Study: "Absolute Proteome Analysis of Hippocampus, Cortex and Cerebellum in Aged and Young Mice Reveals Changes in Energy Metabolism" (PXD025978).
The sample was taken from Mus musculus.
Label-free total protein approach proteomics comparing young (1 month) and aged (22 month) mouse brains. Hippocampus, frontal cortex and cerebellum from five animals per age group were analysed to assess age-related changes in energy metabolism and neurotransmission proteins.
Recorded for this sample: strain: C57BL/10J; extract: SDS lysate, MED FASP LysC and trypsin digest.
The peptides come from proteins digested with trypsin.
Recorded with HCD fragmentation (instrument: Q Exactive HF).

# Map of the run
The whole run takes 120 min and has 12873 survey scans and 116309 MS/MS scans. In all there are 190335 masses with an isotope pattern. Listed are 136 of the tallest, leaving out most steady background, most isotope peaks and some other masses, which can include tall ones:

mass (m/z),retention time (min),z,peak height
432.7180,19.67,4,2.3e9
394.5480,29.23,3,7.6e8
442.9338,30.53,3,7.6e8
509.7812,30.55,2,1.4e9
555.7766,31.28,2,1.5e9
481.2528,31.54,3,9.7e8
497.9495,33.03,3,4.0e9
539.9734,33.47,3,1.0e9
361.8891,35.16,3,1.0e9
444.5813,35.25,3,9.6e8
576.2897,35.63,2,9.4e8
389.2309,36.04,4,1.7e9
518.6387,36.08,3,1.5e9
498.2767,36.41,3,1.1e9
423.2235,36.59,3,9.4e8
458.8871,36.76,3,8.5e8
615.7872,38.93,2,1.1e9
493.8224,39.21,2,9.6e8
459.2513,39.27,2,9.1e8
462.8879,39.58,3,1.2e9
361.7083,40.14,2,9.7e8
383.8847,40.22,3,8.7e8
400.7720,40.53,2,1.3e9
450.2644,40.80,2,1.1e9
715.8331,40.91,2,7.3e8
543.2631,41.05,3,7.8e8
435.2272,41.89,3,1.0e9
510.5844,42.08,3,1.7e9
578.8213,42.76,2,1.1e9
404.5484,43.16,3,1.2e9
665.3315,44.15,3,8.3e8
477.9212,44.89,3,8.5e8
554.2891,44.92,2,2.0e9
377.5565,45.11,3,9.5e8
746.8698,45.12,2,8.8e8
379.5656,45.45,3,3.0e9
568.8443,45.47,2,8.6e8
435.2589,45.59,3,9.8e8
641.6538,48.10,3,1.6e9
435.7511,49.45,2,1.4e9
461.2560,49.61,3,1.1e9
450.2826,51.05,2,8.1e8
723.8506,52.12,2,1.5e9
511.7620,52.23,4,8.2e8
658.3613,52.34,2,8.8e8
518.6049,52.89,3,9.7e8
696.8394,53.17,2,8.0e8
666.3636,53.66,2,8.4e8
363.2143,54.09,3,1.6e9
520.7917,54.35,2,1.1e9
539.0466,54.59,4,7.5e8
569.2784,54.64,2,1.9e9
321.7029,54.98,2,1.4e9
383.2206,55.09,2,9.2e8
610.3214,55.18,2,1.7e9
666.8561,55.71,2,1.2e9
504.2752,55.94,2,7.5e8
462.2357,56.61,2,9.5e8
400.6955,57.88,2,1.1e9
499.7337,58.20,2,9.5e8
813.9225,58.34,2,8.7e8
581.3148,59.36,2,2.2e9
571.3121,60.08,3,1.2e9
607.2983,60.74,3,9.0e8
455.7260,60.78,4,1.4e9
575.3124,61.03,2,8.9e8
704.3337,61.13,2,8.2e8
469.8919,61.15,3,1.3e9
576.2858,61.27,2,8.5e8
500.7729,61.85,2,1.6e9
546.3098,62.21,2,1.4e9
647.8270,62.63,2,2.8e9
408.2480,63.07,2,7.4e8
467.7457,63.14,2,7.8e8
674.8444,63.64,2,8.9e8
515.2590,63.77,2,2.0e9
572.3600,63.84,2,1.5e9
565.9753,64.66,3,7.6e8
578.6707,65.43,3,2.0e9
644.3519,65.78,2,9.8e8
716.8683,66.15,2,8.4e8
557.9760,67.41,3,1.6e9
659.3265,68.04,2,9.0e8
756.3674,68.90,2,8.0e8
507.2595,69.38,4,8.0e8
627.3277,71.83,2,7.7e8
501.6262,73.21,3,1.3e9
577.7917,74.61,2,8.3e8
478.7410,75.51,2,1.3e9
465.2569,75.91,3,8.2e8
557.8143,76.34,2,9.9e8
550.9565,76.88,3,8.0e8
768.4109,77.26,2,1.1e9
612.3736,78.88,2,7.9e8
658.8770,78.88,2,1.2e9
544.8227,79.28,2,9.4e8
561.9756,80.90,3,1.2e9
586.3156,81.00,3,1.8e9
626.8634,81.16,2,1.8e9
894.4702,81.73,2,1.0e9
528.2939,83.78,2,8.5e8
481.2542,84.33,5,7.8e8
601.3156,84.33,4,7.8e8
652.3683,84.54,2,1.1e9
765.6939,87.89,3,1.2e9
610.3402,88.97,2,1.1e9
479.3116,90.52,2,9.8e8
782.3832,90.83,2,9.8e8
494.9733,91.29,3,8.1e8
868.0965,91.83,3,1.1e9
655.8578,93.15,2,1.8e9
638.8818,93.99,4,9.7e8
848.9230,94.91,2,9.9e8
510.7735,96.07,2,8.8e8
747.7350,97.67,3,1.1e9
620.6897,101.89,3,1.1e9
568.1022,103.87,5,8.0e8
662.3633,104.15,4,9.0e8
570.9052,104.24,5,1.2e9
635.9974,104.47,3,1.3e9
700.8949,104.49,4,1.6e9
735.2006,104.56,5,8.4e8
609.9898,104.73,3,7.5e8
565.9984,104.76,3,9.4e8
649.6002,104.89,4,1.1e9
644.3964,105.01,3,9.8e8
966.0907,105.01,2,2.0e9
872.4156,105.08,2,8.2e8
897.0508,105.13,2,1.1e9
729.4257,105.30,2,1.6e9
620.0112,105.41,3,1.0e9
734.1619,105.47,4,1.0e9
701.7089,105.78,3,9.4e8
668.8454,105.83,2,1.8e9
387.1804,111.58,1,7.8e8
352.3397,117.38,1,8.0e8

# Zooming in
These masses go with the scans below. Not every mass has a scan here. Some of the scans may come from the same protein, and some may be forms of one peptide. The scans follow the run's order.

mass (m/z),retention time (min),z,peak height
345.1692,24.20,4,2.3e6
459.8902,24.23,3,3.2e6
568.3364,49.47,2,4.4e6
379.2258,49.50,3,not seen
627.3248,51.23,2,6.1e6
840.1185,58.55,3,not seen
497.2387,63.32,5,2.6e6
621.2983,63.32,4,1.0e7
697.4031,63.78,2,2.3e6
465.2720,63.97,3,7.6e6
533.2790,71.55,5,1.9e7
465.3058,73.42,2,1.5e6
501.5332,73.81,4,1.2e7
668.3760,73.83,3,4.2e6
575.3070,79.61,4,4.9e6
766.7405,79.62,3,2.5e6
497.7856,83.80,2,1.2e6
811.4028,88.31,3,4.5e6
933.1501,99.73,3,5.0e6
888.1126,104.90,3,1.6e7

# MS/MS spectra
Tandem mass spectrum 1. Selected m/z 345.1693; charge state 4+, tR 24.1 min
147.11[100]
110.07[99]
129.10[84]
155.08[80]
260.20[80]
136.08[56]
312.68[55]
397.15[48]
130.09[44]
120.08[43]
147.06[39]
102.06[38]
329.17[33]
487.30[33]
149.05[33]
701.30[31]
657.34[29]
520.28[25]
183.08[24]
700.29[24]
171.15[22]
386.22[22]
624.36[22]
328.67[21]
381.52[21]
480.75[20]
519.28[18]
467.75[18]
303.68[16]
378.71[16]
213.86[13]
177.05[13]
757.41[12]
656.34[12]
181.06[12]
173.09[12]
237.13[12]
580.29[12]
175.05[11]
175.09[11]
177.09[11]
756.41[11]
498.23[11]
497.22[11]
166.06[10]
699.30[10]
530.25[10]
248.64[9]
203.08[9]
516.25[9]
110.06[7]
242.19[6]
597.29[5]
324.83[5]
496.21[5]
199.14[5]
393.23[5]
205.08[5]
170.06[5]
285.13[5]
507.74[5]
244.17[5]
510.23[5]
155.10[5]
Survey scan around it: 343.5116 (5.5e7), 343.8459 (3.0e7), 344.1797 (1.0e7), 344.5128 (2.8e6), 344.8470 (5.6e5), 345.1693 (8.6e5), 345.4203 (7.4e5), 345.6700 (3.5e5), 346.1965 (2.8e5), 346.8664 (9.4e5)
Ion assignments:
- y1+, 147.11
- immonium H, 110.07
- y1-H2O+, 129.10
- immonium Y, 136.08
- y5++, 312.68
- y1-NH3+, 130.09
- immonium F, 120.08
- a1+, 102.06
- y4+, 487.30
- b2-H2O+, 183.08
- y6++, 386.22
- y5+, 624.36
- y7++, 467.75
- y5-H2O++, 303.68
- a2+, 173.09
- y9-H2O++, 580.29
- y8-NH3++, 516.25
- int(FH), 285.13
- y2+, 244.17
ID: EAENYFHSRPK
Confidence in the match: 0.99
Source protein: Pyridoxine-5'-phosphate oxidase (Pnpo, Q91XF0)

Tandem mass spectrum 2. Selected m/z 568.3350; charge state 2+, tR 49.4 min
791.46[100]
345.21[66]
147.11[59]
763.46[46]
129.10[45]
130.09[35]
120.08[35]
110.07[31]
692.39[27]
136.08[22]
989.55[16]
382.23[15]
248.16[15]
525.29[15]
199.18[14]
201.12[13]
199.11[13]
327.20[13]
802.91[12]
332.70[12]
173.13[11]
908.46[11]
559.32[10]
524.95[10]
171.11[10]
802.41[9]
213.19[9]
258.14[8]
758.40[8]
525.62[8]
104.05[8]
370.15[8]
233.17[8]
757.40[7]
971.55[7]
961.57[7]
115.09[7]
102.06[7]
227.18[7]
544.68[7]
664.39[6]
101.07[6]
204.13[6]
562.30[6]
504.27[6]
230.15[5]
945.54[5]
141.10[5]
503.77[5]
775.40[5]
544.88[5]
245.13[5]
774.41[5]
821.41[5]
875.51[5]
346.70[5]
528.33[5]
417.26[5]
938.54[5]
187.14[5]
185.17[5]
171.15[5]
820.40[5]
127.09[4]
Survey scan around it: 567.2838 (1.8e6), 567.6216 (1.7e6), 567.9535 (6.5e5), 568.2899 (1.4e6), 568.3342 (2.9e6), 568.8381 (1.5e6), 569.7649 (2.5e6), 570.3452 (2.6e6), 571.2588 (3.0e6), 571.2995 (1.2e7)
Ion assignments:
- b6+, 791.46
- y3+, 345.21
- y1+, 147.11
- a6+, 763.46
- y1-H2O+, 129.10
- y1-NH3+, 130.09
- immonium F, 120.08
- b5+, 692.39
- b8+, 989.55
- y2+, 248.16
- int(PT), 199.11
- y3-H2O+, 327.20
- int(PT-CO), 171.11
- a2+, 233.17
- b8-H2O+, 971.55
- a8+, 961.57
- a5+, 664.39
- immonium Q, 101.07
- y2-H2O+, 230.15
- y7+, 875.51
- b5++, 346.70
- b3+, 417.26
ID: FIRQFVPTK
Confidence in the match: 0.99
Source protein: Thioredoxin reductase 1, cytoplasmic (Txnrd1, Q9JMH6)

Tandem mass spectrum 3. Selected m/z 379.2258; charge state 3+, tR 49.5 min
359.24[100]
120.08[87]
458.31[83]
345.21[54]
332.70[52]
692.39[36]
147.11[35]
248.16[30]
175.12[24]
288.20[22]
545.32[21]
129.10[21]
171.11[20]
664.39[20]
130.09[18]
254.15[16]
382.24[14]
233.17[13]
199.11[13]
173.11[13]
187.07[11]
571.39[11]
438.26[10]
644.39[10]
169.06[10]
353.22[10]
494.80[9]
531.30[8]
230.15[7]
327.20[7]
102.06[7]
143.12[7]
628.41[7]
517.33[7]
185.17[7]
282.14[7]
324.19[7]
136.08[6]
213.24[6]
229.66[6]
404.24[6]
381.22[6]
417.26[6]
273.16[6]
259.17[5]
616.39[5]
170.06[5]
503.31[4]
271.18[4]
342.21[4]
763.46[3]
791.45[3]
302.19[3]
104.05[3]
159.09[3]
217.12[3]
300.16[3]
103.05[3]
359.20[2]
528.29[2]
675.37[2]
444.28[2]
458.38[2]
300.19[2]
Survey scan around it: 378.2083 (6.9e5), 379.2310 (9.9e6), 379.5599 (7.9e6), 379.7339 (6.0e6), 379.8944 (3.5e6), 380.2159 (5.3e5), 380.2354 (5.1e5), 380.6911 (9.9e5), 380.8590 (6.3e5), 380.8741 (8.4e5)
The same neutral mass as scan 2, at another charge and at about the same time. The peaks in common include scan 2's b3+, b5+, b6+, y1+, y2+ and y3+.
Ion assignments:
- immonium F, 120.08
- y3+, 345.21
- b5+, 692.39
- y1+, 147.11
- y2+, 248.16
- b4+, 545.32
- y1-H2O+, 129.10
- a5+, 664.39
- y1-NH3+, 130.09
- a2+, 233.17
- y3++, 173.11
- y7++, 438.26
- y8++, 494.80
- int(RQFV), 531.30
- y2-H2O+, 230.15
- y3-H2O+, 327.20
- a4+, 517.33
- b3+, 417.26
- b4++, 273.16
- a6+, 763.46
- b6+, 791.45
- b4-NH3+, 528.29
- b5-NH3+, 675.37
- y4+, 444.28
ID: FIRQFVPTK
Confidence in the match: 0.99
Source protein: Thioredoxin reductase 1, cytoplasmic (Txnrd1, Q9JMH6)

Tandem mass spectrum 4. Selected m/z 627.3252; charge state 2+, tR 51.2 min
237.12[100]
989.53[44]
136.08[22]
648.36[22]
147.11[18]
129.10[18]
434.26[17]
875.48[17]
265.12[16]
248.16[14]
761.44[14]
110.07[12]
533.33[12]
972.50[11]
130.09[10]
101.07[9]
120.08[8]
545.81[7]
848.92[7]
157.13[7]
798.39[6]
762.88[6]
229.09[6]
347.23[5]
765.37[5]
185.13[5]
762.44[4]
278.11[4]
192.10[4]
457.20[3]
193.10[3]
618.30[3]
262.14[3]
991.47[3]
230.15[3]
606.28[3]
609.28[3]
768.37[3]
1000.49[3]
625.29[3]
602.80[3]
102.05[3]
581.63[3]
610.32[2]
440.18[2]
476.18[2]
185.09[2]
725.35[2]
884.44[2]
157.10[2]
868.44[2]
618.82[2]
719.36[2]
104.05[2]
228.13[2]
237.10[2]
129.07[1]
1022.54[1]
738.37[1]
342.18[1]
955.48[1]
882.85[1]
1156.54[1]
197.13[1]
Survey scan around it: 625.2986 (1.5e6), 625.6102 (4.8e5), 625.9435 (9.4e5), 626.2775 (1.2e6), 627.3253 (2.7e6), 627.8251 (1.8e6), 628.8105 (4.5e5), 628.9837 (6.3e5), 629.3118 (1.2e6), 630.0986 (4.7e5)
Ion assignments:
- a2+, 237.12
- y9+, 989.53
- immonium Y, 136.08
- y6+, 648.36
- y1+, 147.11
- y1-H2O+, 129.10
- y4+, 434.26
- y8+, 875.48
- b2+, 265.12
- y2+, 248.16
- y7+, 761.44
- y5+, 533.33
- y9-NH3+, 972.50
- y1-NH3+, 130.09
- int(NN), 229.09
- y3+, 347.23
- int(YN), 278.11
- int(NNLD), 457.20
- y2-H2O+, 230.15
- b5+, 606.28
- b4-NH3+, 476.18
- int(NL), 228.13
- int(NNL), 342.18
ID: TYNNLDVSVTK
Confidence in the match: 0.99
Source protein: 5'-AMP-activated protein kinase subunit gamma-1 (Prkag1, O54950)

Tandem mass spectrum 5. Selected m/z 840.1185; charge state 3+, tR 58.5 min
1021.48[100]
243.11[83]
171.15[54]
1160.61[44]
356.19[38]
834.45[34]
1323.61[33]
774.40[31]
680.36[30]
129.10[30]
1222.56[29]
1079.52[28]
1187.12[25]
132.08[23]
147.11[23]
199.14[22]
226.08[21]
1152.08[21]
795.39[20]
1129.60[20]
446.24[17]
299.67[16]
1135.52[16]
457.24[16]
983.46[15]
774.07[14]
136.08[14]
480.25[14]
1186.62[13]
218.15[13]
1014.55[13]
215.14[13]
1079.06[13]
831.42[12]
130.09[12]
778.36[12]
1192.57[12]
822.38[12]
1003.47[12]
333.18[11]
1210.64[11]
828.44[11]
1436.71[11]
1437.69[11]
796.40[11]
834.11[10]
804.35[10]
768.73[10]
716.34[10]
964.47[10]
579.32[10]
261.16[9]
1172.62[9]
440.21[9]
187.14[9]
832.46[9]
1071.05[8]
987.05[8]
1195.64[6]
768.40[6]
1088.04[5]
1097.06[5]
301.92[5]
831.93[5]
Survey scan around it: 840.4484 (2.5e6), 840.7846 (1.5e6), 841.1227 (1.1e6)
Ion assignments:
- a2+, 171.15
- y20++, 1160.61
- precursor-NH3+++, 834.45
- y20+++ 13C, 774.40
- y1-H2O+, 129.10
- b21++ 13C, 1187.12
- y1+, 147.11
- b2+, 199.14
- y20-NH3++, 1152.08
- b20++, 1129.60
- y20+++, 774.07
- immonium Y, 136.08
- b21++, 1186.62
- y18++, 1014.55
- y19++, 1079.06
- y1-NH3+, 130.09
- b7-NH3+, 822.38
- precursor-H2O+++, 834.11
- y2+, 261.16
ID: VVYENAYGRFIGPHRIVATNNK
Confidence in the match: 0.60
Source protein: Thioredoxin reductase 1, cytoplasmic (Txnrd1, Q9JMH6), if the peptide is right

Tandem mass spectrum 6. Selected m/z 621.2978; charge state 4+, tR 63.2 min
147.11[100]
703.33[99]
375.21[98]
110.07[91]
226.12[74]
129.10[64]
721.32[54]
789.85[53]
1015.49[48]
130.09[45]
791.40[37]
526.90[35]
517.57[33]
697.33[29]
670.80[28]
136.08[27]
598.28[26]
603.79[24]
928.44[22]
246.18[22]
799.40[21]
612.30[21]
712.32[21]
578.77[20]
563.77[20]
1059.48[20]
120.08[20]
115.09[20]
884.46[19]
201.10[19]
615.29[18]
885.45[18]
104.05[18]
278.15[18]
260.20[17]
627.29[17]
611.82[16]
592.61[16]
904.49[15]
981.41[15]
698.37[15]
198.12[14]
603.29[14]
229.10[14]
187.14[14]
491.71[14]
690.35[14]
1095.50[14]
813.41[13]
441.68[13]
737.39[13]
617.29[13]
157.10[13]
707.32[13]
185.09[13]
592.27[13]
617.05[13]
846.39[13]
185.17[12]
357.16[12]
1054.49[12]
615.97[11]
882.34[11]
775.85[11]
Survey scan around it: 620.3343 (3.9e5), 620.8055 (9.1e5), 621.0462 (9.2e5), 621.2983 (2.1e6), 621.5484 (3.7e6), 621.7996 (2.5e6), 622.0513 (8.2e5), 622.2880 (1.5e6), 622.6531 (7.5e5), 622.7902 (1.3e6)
Ion assignments:
- y1+, 147.11
- b18+++, 703.33
- y3+, 375.21
- immonium H, 110.07
- y1-H2O+, 129.10
- b12++, 721.32
- b13++, 789.85
- y1-NH3+, 130.09
- y7+, 791.40
- b13+++, 526.90
- b11++, 670.80
- immonium Y, 136.08
- b15+++, 598.28
- b12-H2O++, 712.32
- immonium F, 120.08
- int(PM-CO), 201.10
- immonium M, 104.05
- y2+, 278.15
- b16+++, 627.29
- y8+, 904.49
- int(PM), 229.10
- y6+, 690.35
- precursor-NH3++++ 13C, 617.29
- precursor-NH3++++, 617.05
- b14++, 846.39
- b18++, 1054.49
ID: SYRGDREAFEETHLTSLDPMK
Confidence in the match: 0.90
Source protein: Pyridoxine-5'-phosphate oxidase (Pnpo, Q91XF0)

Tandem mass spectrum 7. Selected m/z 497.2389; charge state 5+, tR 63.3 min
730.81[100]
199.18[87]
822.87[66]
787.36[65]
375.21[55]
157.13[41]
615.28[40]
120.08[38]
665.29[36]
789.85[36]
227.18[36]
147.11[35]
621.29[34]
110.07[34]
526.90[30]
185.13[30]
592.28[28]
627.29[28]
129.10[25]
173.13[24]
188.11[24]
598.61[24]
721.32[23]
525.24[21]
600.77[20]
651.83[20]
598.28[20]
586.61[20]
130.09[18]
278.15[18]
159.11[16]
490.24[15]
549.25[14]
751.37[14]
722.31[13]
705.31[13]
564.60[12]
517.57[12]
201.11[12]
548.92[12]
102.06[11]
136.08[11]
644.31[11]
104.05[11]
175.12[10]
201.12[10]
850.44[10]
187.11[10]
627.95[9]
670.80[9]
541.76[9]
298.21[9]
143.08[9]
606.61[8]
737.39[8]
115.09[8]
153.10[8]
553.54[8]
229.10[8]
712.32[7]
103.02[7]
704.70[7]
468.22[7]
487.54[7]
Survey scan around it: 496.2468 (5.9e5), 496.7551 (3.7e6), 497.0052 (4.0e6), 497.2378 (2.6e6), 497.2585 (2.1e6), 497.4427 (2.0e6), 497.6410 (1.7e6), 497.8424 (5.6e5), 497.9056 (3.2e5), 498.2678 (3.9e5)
Same neutral mass as scan 6, in a different charge state and at about the same time. Shared peaks include that scan's b12++, b13++, b13+++, b15+++, b16+++, y1+, y2+ and y3+.
Ion assignments:
- y3+, 375.21
- immonium F, 120.08
- b13++, 789.85
- y1+, 147.11
- immonium H, 110.07
- b13+++, 526.90
- b16+++, 627.29
- y1-H2O+, 129.10
- y3++, 188.11
- b15+++ 13C, 598.61
- b12++, 721.32
- b15+++, 598.28
- y1-NH3+, 130.09
- y2+, 278.15
- y4+, 490.24
- b14+++, 564.60
- immonium E, 102.06
- immonium Y, 136.08
- immonium M, 104.05
- b11++, 670.80
- b9++, 541.76
- b12-H2O++, 712.32
- b8++, 468.22
ID: SYRGDREAFEETHLTSLDPMK
Confidence in the match: 0.99
Source protein: Pyridoxine-5'-phosphate oxidase (Pnpo, Q91XF0)

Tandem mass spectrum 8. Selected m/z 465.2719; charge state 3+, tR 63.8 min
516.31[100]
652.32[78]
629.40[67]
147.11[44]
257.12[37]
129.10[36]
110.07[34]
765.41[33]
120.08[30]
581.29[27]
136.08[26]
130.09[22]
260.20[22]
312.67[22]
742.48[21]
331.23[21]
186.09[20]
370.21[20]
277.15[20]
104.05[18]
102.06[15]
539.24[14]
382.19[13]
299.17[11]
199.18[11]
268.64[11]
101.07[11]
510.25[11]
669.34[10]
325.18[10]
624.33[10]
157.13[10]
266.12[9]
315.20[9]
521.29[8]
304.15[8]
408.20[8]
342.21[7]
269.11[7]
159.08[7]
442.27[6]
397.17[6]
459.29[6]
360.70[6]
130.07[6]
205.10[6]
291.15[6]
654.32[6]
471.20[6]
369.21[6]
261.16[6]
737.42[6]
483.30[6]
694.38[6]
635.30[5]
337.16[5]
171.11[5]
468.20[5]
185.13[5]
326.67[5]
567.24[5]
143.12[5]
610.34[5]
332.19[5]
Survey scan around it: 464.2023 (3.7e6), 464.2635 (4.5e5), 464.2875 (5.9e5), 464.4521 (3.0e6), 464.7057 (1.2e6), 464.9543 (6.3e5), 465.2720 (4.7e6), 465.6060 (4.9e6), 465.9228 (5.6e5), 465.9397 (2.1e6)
Ion assignments:
- y5+, 516.31
- b6+, 652.32
- y6+, 629.40
- y1+, 147.11
- int(GQA), 257.12
- y1-H2O+, 129.10
- immonium H, 110.07
- b7+, 765.41
- b5+, 581.29
- y1-NH3+, 130.09
- y2+, 260.20
- y7+, 742.48
- y3+, 331.23
- int(GQ), 186.09
- int(LGQA), 370.21
- immonium M, 104.05
- b3+, 382.19
- int(LGQ), 299.17
- immonium Q, 101.07
- b4+, 510.25
- a6+, 624.33
- int(AL-CO), 157.13
- int(HQ), 266.12
- y6++, 315.20
- int(HQAA), 408.20
- int(MH), 269.11
- y4-NH3+, 442.27
- int(MHQ), 397.17
- y4+, 459.29
- b5++, 291.15
- a7+, 737.42
- b6-NH3+, 635.30
- int(HQA), 337.16
- int(LG), 171.11
- int(MHQA), 468.20
- int(AL), 185.13
- b6++, 326.67
- int(LG-CO), 143.12
ID: LMHQAALLGQALK
Confidence in the match: 0.99
Source protein: Thioredoxin reductase 1, cytoplasmic (Txnrd1, Q9JMH6)

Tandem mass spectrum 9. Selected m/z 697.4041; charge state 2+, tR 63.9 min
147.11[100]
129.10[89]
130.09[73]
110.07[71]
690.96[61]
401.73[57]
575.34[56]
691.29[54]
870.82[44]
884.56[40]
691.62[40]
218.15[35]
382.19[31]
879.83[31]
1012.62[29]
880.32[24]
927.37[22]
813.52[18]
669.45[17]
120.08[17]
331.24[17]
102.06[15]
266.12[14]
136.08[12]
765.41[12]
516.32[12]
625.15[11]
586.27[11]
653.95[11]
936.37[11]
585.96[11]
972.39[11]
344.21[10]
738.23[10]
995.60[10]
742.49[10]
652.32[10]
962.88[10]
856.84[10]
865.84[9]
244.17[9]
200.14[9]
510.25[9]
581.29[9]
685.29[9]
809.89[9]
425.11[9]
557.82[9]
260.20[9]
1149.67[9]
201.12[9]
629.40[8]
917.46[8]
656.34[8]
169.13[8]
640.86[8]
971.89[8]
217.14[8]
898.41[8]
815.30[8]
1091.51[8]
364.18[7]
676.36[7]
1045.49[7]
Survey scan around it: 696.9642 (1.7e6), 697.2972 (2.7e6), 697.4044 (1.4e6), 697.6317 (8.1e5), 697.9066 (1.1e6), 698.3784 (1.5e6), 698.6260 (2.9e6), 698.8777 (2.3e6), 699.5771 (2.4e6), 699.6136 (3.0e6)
The same neutral mass as scan 8, at another charge and at about the same time. Recurring here: that scan's b6+, b7+, y1+, y2+, y3+, y5+, y6+ and y7+.
Ion assignments:
- y1+, 147.11
- y1-H2O+, 129.10
- y1-NH3+, 130.09
- immonium H, 110.07
- y11++, 575.34
- y9+, 884.56
- b3+, 382.19
- y10+, 1012.62
- y8+, 813.52
- y3+, 331.24
- int(HQ), 266.12
- b7+, 765.41
- y5+, 516.32
- y10-NH3+, 995.60
- y7+, 742.49
- b6+, 652.32
- b4+, 510.25
- b5+, 581.29
- y2+, 260.20
- y11+, 1149.67
- y6+, 629.40
- y12++, 640.86
- a2+, 217.14
- b3-H2O+, 364.18
ID: LMHQAALLGQALK
Confidence in the match: 0.99
Source protein: Thioredoxin reductase 1, cytoplasmic (Txnrd1, Q9JMH6)

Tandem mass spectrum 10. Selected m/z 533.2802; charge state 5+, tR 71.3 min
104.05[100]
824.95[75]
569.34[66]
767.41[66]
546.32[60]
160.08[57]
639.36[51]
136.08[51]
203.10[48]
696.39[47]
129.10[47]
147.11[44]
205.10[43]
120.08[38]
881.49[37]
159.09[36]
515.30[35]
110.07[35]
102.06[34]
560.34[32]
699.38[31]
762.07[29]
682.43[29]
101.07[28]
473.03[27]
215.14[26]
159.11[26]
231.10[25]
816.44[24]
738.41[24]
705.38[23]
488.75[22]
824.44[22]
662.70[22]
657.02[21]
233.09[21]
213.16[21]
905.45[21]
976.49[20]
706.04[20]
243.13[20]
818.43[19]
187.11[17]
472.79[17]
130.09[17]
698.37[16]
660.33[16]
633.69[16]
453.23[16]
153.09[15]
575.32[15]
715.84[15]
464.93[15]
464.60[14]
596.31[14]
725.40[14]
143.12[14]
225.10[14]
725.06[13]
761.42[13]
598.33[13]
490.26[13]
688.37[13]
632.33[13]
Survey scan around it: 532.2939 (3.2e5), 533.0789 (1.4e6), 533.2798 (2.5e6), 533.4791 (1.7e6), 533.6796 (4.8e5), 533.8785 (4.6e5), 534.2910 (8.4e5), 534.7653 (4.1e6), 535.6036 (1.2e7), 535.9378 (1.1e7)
Ion assignments:
- immonium M, 104.05
- y14++, 824.95
- y20+++, 767.41
- y9++, 546.32
- y10++, 639.36
- immonium Y, 136.08
- int(TE-CO), 203.10
- y11++, 696.39
- y1-H2O+, 129.10
- y1+, 147.11
- a2+, 205.10
- y15++, 881.49
- immonium W, 159.09
- immonium H, 110.07
- immonium E, 102.06
- immonium Q, 101.07
- int(SV-CO), 159.11
- int(TE), 231.10
- y14-NH3++, 816.44
- y19+++, 738.41
- y18+++, 705.38
- y17+++, 662.70
- b2+, 233.09
- int(SV), 187.11
- y1-NH3+, 130.09
- y16+++, 633.69
- y11+++ 13C, 464.93
- y11+++, 464.60
- int(SH), 225.10
ID: MTESVQSHIGSLNWGYRVALREK with an M+1 precursor
Confidence in the match: 0.99
Source protein: Thioredoxin reductase 1, cytoplasmic (Txnrd1, Q9JMH6)

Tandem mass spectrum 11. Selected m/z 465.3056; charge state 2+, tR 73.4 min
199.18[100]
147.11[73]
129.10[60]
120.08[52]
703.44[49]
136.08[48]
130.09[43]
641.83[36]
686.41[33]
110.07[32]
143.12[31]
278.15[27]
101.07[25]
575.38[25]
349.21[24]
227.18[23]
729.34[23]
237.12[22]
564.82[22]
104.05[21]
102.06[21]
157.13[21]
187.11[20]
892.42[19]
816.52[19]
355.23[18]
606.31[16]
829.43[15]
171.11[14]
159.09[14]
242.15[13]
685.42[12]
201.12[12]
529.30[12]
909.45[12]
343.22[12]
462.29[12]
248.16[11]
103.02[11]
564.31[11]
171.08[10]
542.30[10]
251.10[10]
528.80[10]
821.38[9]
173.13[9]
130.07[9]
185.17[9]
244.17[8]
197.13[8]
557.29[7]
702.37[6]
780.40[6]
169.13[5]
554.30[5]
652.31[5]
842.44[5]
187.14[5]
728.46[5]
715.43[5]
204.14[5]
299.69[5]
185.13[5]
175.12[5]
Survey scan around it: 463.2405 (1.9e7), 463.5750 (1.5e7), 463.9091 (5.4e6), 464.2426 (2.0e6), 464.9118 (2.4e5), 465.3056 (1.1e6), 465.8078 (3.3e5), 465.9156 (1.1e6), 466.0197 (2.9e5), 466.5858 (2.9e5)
Ion assignments:
- a2+, 199.18
- y1+, 147.11
- y1-H2O+, 129.10
- y6+, 703.44
- y1-NH3+, 130.09
- y6-NH3+, 686.41
- immonium Q, 101.07
- y5+, 575.38
- y3+, 349.21
- b2+, 227.18
- y7+, 816.52
- b3+, 355.23
- y6-H2O+, 685.42
- y6-H2O++, 343.22
- y4+, 462.29
- y2+, 248.16
ID: LLQLLTTK
Confidence in the match: 0.99
Source protein: Nuclear receptor coactivator 2 (Ncoa2, Q61026)

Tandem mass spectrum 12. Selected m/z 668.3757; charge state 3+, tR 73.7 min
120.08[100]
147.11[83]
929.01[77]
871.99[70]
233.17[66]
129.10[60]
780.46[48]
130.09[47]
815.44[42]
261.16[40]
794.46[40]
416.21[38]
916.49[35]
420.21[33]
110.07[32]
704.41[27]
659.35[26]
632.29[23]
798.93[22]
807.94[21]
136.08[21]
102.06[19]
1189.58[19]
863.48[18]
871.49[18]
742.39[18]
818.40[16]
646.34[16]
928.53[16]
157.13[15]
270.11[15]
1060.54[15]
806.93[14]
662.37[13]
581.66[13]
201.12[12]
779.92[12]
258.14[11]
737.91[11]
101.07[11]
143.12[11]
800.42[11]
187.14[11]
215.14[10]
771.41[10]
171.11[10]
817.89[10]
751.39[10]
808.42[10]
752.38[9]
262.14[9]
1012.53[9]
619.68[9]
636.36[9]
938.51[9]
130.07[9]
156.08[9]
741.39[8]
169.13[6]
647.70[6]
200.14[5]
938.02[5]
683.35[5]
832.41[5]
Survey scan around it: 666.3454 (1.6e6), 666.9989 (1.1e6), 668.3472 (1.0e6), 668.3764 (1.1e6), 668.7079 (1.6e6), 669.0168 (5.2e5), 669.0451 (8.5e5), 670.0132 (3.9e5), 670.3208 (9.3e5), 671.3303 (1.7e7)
Ion assignments:
- immonium F, 120.08
- y1+, 147.11
- b17++, 929.01
- y16++, 871.99
- a2+, 233.17
- y1-H2O+, 129.10
- y1-NH3+, 130.09
- y15++, 815.44
- b2+, 261.16
- b14++, 794.46
- y4+, 416.21
- immonium Y, 136.08
- immonium E, 102.06
- y16-NH3++, 863.48
- b16++, 871.49
- y17++, 928.53
- int(PGD), 270.11
- y15-NH3++, 806.93
- precursor-H2O+++, 662.37
- y16+++, 581.66
- y14++, 779.92
- b13++, 737.91
- int(LG-CO), 143.12
- y14-NH3++, 771.41
- int(LG), 171.11
- y2+, 262.14
- y11++, 636.36
ID: FLIATGERPRYLGIPGDK
Confidence in the match: 0.99
Source protein: Thioredoxin reductase 1, cytoplasmic (Txnrd1, Q9JMH6)

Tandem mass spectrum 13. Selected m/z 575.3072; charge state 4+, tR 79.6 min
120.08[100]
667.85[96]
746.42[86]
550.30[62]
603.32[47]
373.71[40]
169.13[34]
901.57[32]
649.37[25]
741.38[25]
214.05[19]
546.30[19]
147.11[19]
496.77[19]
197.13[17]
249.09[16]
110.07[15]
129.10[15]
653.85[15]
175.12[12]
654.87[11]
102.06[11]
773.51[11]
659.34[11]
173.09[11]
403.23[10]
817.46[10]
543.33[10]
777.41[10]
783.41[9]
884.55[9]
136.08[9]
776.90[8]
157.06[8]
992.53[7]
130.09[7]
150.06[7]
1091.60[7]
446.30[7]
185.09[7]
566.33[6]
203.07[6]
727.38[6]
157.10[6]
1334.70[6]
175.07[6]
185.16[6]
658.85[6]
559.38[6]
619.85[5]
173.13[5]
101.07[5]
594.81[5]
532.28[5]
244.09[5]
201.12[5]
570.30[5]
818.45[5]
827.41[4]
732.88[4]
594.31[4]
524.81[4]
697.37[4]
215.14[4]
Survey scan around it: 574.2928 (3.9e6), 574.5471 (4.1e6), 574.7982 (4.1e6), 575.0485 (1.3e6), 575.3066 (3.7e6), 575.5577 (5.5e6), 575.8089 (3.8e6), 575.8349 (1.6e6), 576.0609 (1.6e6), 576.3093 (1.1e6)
Ion assignments:
- immonium F, 120.08
- b12++, 667.85
- y6+, 746.42
- y4+, 550.30
- b11++, 603.32
- y6++, 373.71
- int(PV-CO), 169.13
- y5+, 649.37
- b13++, 741.38
- b10++, 546.30
- b9++, 496.77
- int(PV), 197.13
- immonium H, 110.07
- y11++, 653.85
- y1+, 175.12
- immonium E, 102.06
- b2+, 173.09
- y3+, 403.23
- y7+, 817.46
- b14++ 13C, 777.41
- b14++, 776.90
- b9+, 992.53
- b10+, 1091.60
- b12-H2O++, 658.85
- int(TV-CO), 173.13
- b11-NH3++, 594.81
- int(NE), 244.09
- int(TV), 201.12
- b11-H2O++, 594.31
ID: ATVHVRVNDVNEFAPVFVER
Confidence in the match: 0.99
Source protein: Calsyntenin-3 (Clstn3, Q99JH7)

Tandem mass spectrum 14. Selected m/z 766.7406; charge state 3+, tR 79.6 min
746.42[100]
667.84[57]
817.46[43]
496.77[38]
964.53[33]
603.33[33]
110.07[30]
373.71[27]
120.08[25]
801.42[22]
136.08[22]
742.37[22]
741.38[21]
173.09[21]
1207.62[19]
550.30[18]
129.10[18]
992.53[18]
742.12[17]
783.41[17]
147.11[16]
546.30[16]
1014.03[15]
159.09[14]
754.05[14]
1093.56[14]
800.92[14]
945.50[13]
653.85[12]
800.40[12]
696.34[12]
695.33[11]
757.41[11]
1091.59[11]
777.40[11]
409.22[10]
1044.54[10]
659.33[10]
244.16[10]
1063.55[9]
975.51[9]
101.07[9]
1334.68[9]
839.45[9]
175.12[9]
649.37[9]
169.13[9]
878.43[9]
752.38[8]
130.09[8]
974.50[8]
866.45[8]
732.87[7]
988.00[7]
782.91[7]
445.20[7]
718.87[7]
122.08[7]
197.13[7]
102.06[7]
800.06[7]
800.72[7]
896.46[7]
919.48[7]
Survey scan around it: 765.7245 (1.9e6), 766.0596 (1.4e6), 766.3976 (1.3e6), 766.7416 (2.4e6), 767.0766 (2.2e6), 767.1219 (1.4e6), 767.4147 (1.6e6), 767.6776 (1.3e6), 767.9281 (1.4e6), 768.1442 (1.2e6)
The same neutral mass as scan 13, in a different charge state and at about the same time. The peaks in common include scan 13's b13++, y1+, y4+, y5+, y6+, y6++, y7+ and y11++.
Ion assignments:
- y6+, 746.42
- b12++, 667.84
- y7+, 817.46
- b9++, 496.77
- y8+, 964.53
- b11++, 603.33
- immonium H, 110.07
- y6++, 373.71
- immonium F, 120.08
- b13++, 741.38
- b2+, 173.09
- y10+, 1207.62
- y4+, 550.30
- b9+, 992.53
- b10++, 546.30
- y17++, 1014.03
- y9+, 1093.56
- y16++, 945.50
- y11++, 653.85
- b10+, 1091.59
- b4+, 409.22
- b12-NH3++, 659.33
- a3+, 244.16
- b9-NH3+, 975.51
- b12+, 1334.68
- y1+, 175.12
- y5+, 649.37
- int(PV-CO), 169.13
- b16-NH3++, 866.45
- b13-NH3++, 732.87
- int(PV), 197.13
- immonium E, 102.06
ID: ATVHVRVNDVNEFAPVFVER
Confidence in the match: 0.99
Source protein: Calsyntenin-3 (Clstn3, Q99JH7)

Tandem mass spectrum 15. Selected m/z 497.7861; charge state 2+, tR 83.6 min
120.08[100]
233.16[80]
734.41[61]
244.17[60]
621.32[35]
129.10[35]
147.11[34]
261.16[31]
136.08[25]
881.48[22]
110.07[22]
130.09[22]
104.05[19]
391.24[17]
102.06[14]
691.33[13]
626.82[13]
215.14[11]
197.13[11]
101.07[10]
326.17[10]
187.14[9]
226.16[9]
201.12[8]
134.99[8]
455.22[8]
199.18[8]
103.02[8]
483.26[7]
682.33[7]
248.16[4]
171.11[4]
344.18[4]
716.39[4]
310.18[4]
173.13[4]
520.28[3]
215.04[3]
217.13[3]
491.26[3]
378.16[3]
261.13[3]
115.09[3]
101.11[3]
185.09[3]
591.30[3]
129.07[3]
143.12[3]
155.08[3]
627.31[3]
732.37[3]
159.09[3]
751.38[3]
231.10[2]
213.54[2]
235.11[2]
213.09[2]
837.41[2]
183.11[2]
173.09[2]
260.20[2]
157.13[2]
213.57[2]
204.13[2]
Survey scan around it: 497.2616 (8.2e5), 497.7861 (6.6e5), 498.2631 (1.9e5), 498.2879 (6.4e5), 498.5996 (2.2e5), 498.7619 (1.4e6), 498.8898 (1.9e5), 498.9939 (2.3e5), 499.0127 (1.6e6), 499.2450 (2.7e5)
Ion assignments:
- immonium F, 120.08
- a2+, 233.16
- y6+, 734.41
- y2+, 244.17
- y5+, 621.32
- y1-H2O+, 129.10
- y1+, 147.11
- b2+, 261.16
- y7+, 881.48
- y1-NH3+, 130.09
- y3+, 391.24
- immonium E, 102.06
- int(IT), 215.14
- int(IT-H2O), 197.13
- int(ITE-H2O), 326.17
- int(IT-CO), 187.14
- y2-H2O+, 226.16
- int(ITE), 344.18
- y6-H2O+, 716.39
- y4+, 520.28
- int(TEF), 378.16
- immonium K, 101.11
- int(TE), 231.10
- int(TE-H2O), 213.09
ID: LFITEFPK
Confidence in the match: 0.99
Source protein: 5'-AMP-activated protein kinase subunit gamma-1 (Prkag1, O54950)

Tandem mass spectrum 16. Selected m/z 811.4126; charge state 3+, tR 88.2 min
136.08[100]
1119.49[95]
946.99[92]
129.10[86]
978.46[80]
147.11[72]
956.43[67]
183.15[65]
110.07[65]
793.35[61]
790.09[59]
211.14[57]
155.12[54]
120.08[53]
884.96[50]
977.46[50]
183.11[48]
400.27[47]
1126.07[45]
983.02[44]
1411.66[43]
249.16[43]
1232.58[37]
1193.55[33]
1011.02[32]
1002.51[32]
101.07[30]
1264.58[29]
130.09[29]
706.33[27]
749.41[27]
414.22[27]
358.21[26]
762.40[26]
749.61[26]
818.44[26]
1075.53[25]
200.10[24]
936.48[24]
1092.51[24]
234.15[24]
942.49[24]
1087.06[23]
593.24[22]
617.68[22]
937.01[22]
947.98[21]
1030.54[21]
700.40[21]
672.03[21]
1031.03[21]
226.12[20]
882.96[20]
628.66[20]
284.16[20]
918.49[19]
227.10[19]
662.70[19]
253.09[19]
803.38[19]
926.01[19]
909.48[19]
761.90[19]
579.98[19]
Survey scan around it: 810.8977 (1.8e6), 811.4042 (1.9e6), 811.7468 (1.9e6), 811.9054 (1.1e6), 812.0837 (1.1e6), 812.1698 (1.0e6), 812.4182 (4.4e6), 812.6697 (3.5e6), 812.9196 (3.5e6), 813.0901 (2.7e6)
Ion assignments: no ion series assigned
ID: no peptide assigned
A peptide near this m/z would explain some peaks: YLHDLGIVHRDLKPENLLYYSLDEDSK, charge 4, m/z 812.17; its peaks: y1+ 147.11, y2+ 234.15, b3+ 414.22, y5+ 593.24, y7+ 793.35, y8+ 956.43, y9+ 1119.49

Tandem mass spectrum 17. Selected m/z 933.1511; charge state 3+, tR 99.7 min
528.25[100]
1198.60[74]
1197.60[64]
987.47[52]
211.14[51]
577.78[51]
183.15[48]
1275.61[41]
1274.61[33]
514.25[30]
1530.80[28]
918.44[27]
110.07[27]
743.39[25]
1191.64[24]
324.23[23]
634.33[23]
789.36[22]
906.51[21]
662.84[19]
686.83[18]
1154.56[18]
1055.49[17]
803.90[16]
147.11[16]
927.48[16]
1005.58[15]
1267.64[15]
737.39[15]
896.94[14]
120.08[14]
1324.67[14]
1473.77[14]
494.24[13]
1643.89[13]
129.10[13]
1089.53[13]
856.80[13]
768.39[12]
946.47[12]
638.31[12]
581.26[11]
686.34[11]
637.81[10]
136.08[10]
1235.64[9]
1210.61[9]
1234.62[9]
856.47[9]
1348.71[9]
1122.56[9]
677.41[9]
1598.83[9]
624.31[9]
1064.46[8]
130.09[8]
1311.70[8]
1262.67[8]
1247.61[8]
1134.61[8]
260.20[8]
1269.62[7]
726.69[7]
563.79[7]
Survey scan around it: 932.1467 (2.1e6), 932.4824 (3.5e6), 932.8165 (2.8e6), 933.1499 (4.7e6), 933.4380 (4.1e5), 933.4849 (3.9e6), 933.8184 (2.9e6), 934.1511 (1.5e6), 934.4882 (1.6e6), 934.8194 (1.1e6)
Ion assignments:
- b9++, 528.25
- b23++, 1198.60
- b10++, 577.78
- y16+, 1530.80
- b8+, 918.44
- immonium H, 110.07
- y12+, 1191.64
- b11++, 634.33
- y9+, 906.51
- b12++, 662.84
- b10+, 1154.56
- b9+, 1055.49
- b15++, 803.90
- y1+, 147.11
- precursor-NH3+++, 927.48
- y10+, 1005.58
- b11+, 1267.64
- y15++, 737.39
- b17++, 896.94
- immonium F, 120.08
- b12+, 1324.67
- y15+, 1473.77
- y17+, 1643.89
- y1-H2O+, 129.10
- b21++, 1089.53
- b14++, 768.39
- b18++, 946.47
- y7+, 677.41
- y1-NH3+, 130.09
- y13+, 1262.67
- y11+, 1134.61
- y2+, 260.20
- b25++, 1269.62
ID: DDERVVGFHVLGPNAGEVTQGFAAALK
Confidence in the match: 0.99
Source protein: Thioredoxin reductase 1, cytoplasmic (Txnrd1, Q9JMH6)

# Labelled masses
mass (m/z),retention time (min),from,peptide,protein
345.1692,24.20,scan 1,EAENYFHSRPK,Pnpo
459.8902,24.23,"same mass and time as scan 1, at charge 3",EAENYFHSRPK,Pnpo
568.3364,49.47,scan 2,FIRQFVPTK,Txnrd1
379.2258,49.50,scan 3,FIRQFVPTK,Txnrd1
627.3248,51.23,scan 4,TYNNLDVSVTK,Prkag1
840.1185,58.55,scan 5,VVYENAYGRFIGPHRIVATNNK (uncertain),"Txnrd1, if the peptide is right"
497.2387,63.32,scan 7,SYRGDREAFEETHLTSLDPMK,Pnpo
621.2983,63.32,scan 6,SYRGDREAFEETHLTSLDPMK,Pnpo
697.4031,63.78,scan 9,LMHQAALLGQALK,Txnrd1
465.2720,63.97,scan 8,LMHQAALLGQALK,Txnrd1
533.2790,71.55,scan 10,MTESVQSHIGSLNWGYRVALREK with an M+1 precursor,Txnrd1
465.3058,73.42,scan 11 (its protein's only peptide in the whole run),LLQLLTTK,Ncoa2 (rests on one peptide)
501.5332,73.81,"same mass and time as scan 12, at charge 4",FLIATGERPRYLGIPGDK,Txnrd1
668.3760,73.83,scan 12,FLIATGERPRYLGIPGDK,Txnrd1
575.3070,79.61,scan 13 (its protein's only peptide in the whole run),ATVHVRVNDVNEFAPVFVER,Clstn3 (rests on one peptide)
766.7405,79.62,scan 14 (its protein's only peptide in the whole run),ATVHVRVNDVNEFAPVFVER,Clstn3 (rests on one peptide)
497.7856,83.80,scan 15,LFITEFPK,Prkag1
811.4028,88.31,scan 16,not assigned,-
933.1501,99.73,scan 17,DDERVVGFHVLGPNAGEVTQGFAAALK,Txnrd1
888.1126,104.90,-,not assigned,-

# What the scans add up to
- Scans 1, 6 and 7: 2 peptides of Pyridoxine-5'-phosphate oxidase (Pnpo, Q91XF0). These scans cover residues 40-60 and 153-163 of its 261 residues.
- Scans 2, 3, 8, 9, 10, 12 and 17: 5 peptides of Thioredoxin reductase 1, cytoplasmic (Txnrd1, Q9JMH6). These scans cover residues 183-195, 215-237, 271-288, 361-369 and 545-571 of its 613 residues. Scan 5 may belong here too.
- Scans 4 and 15: 2 peptides of 5'-AMP-activated protein kinase subunit gamma-1 (Prkag1, O54950). These scans cover residues 177-184 and 253-263 of its 330 residues.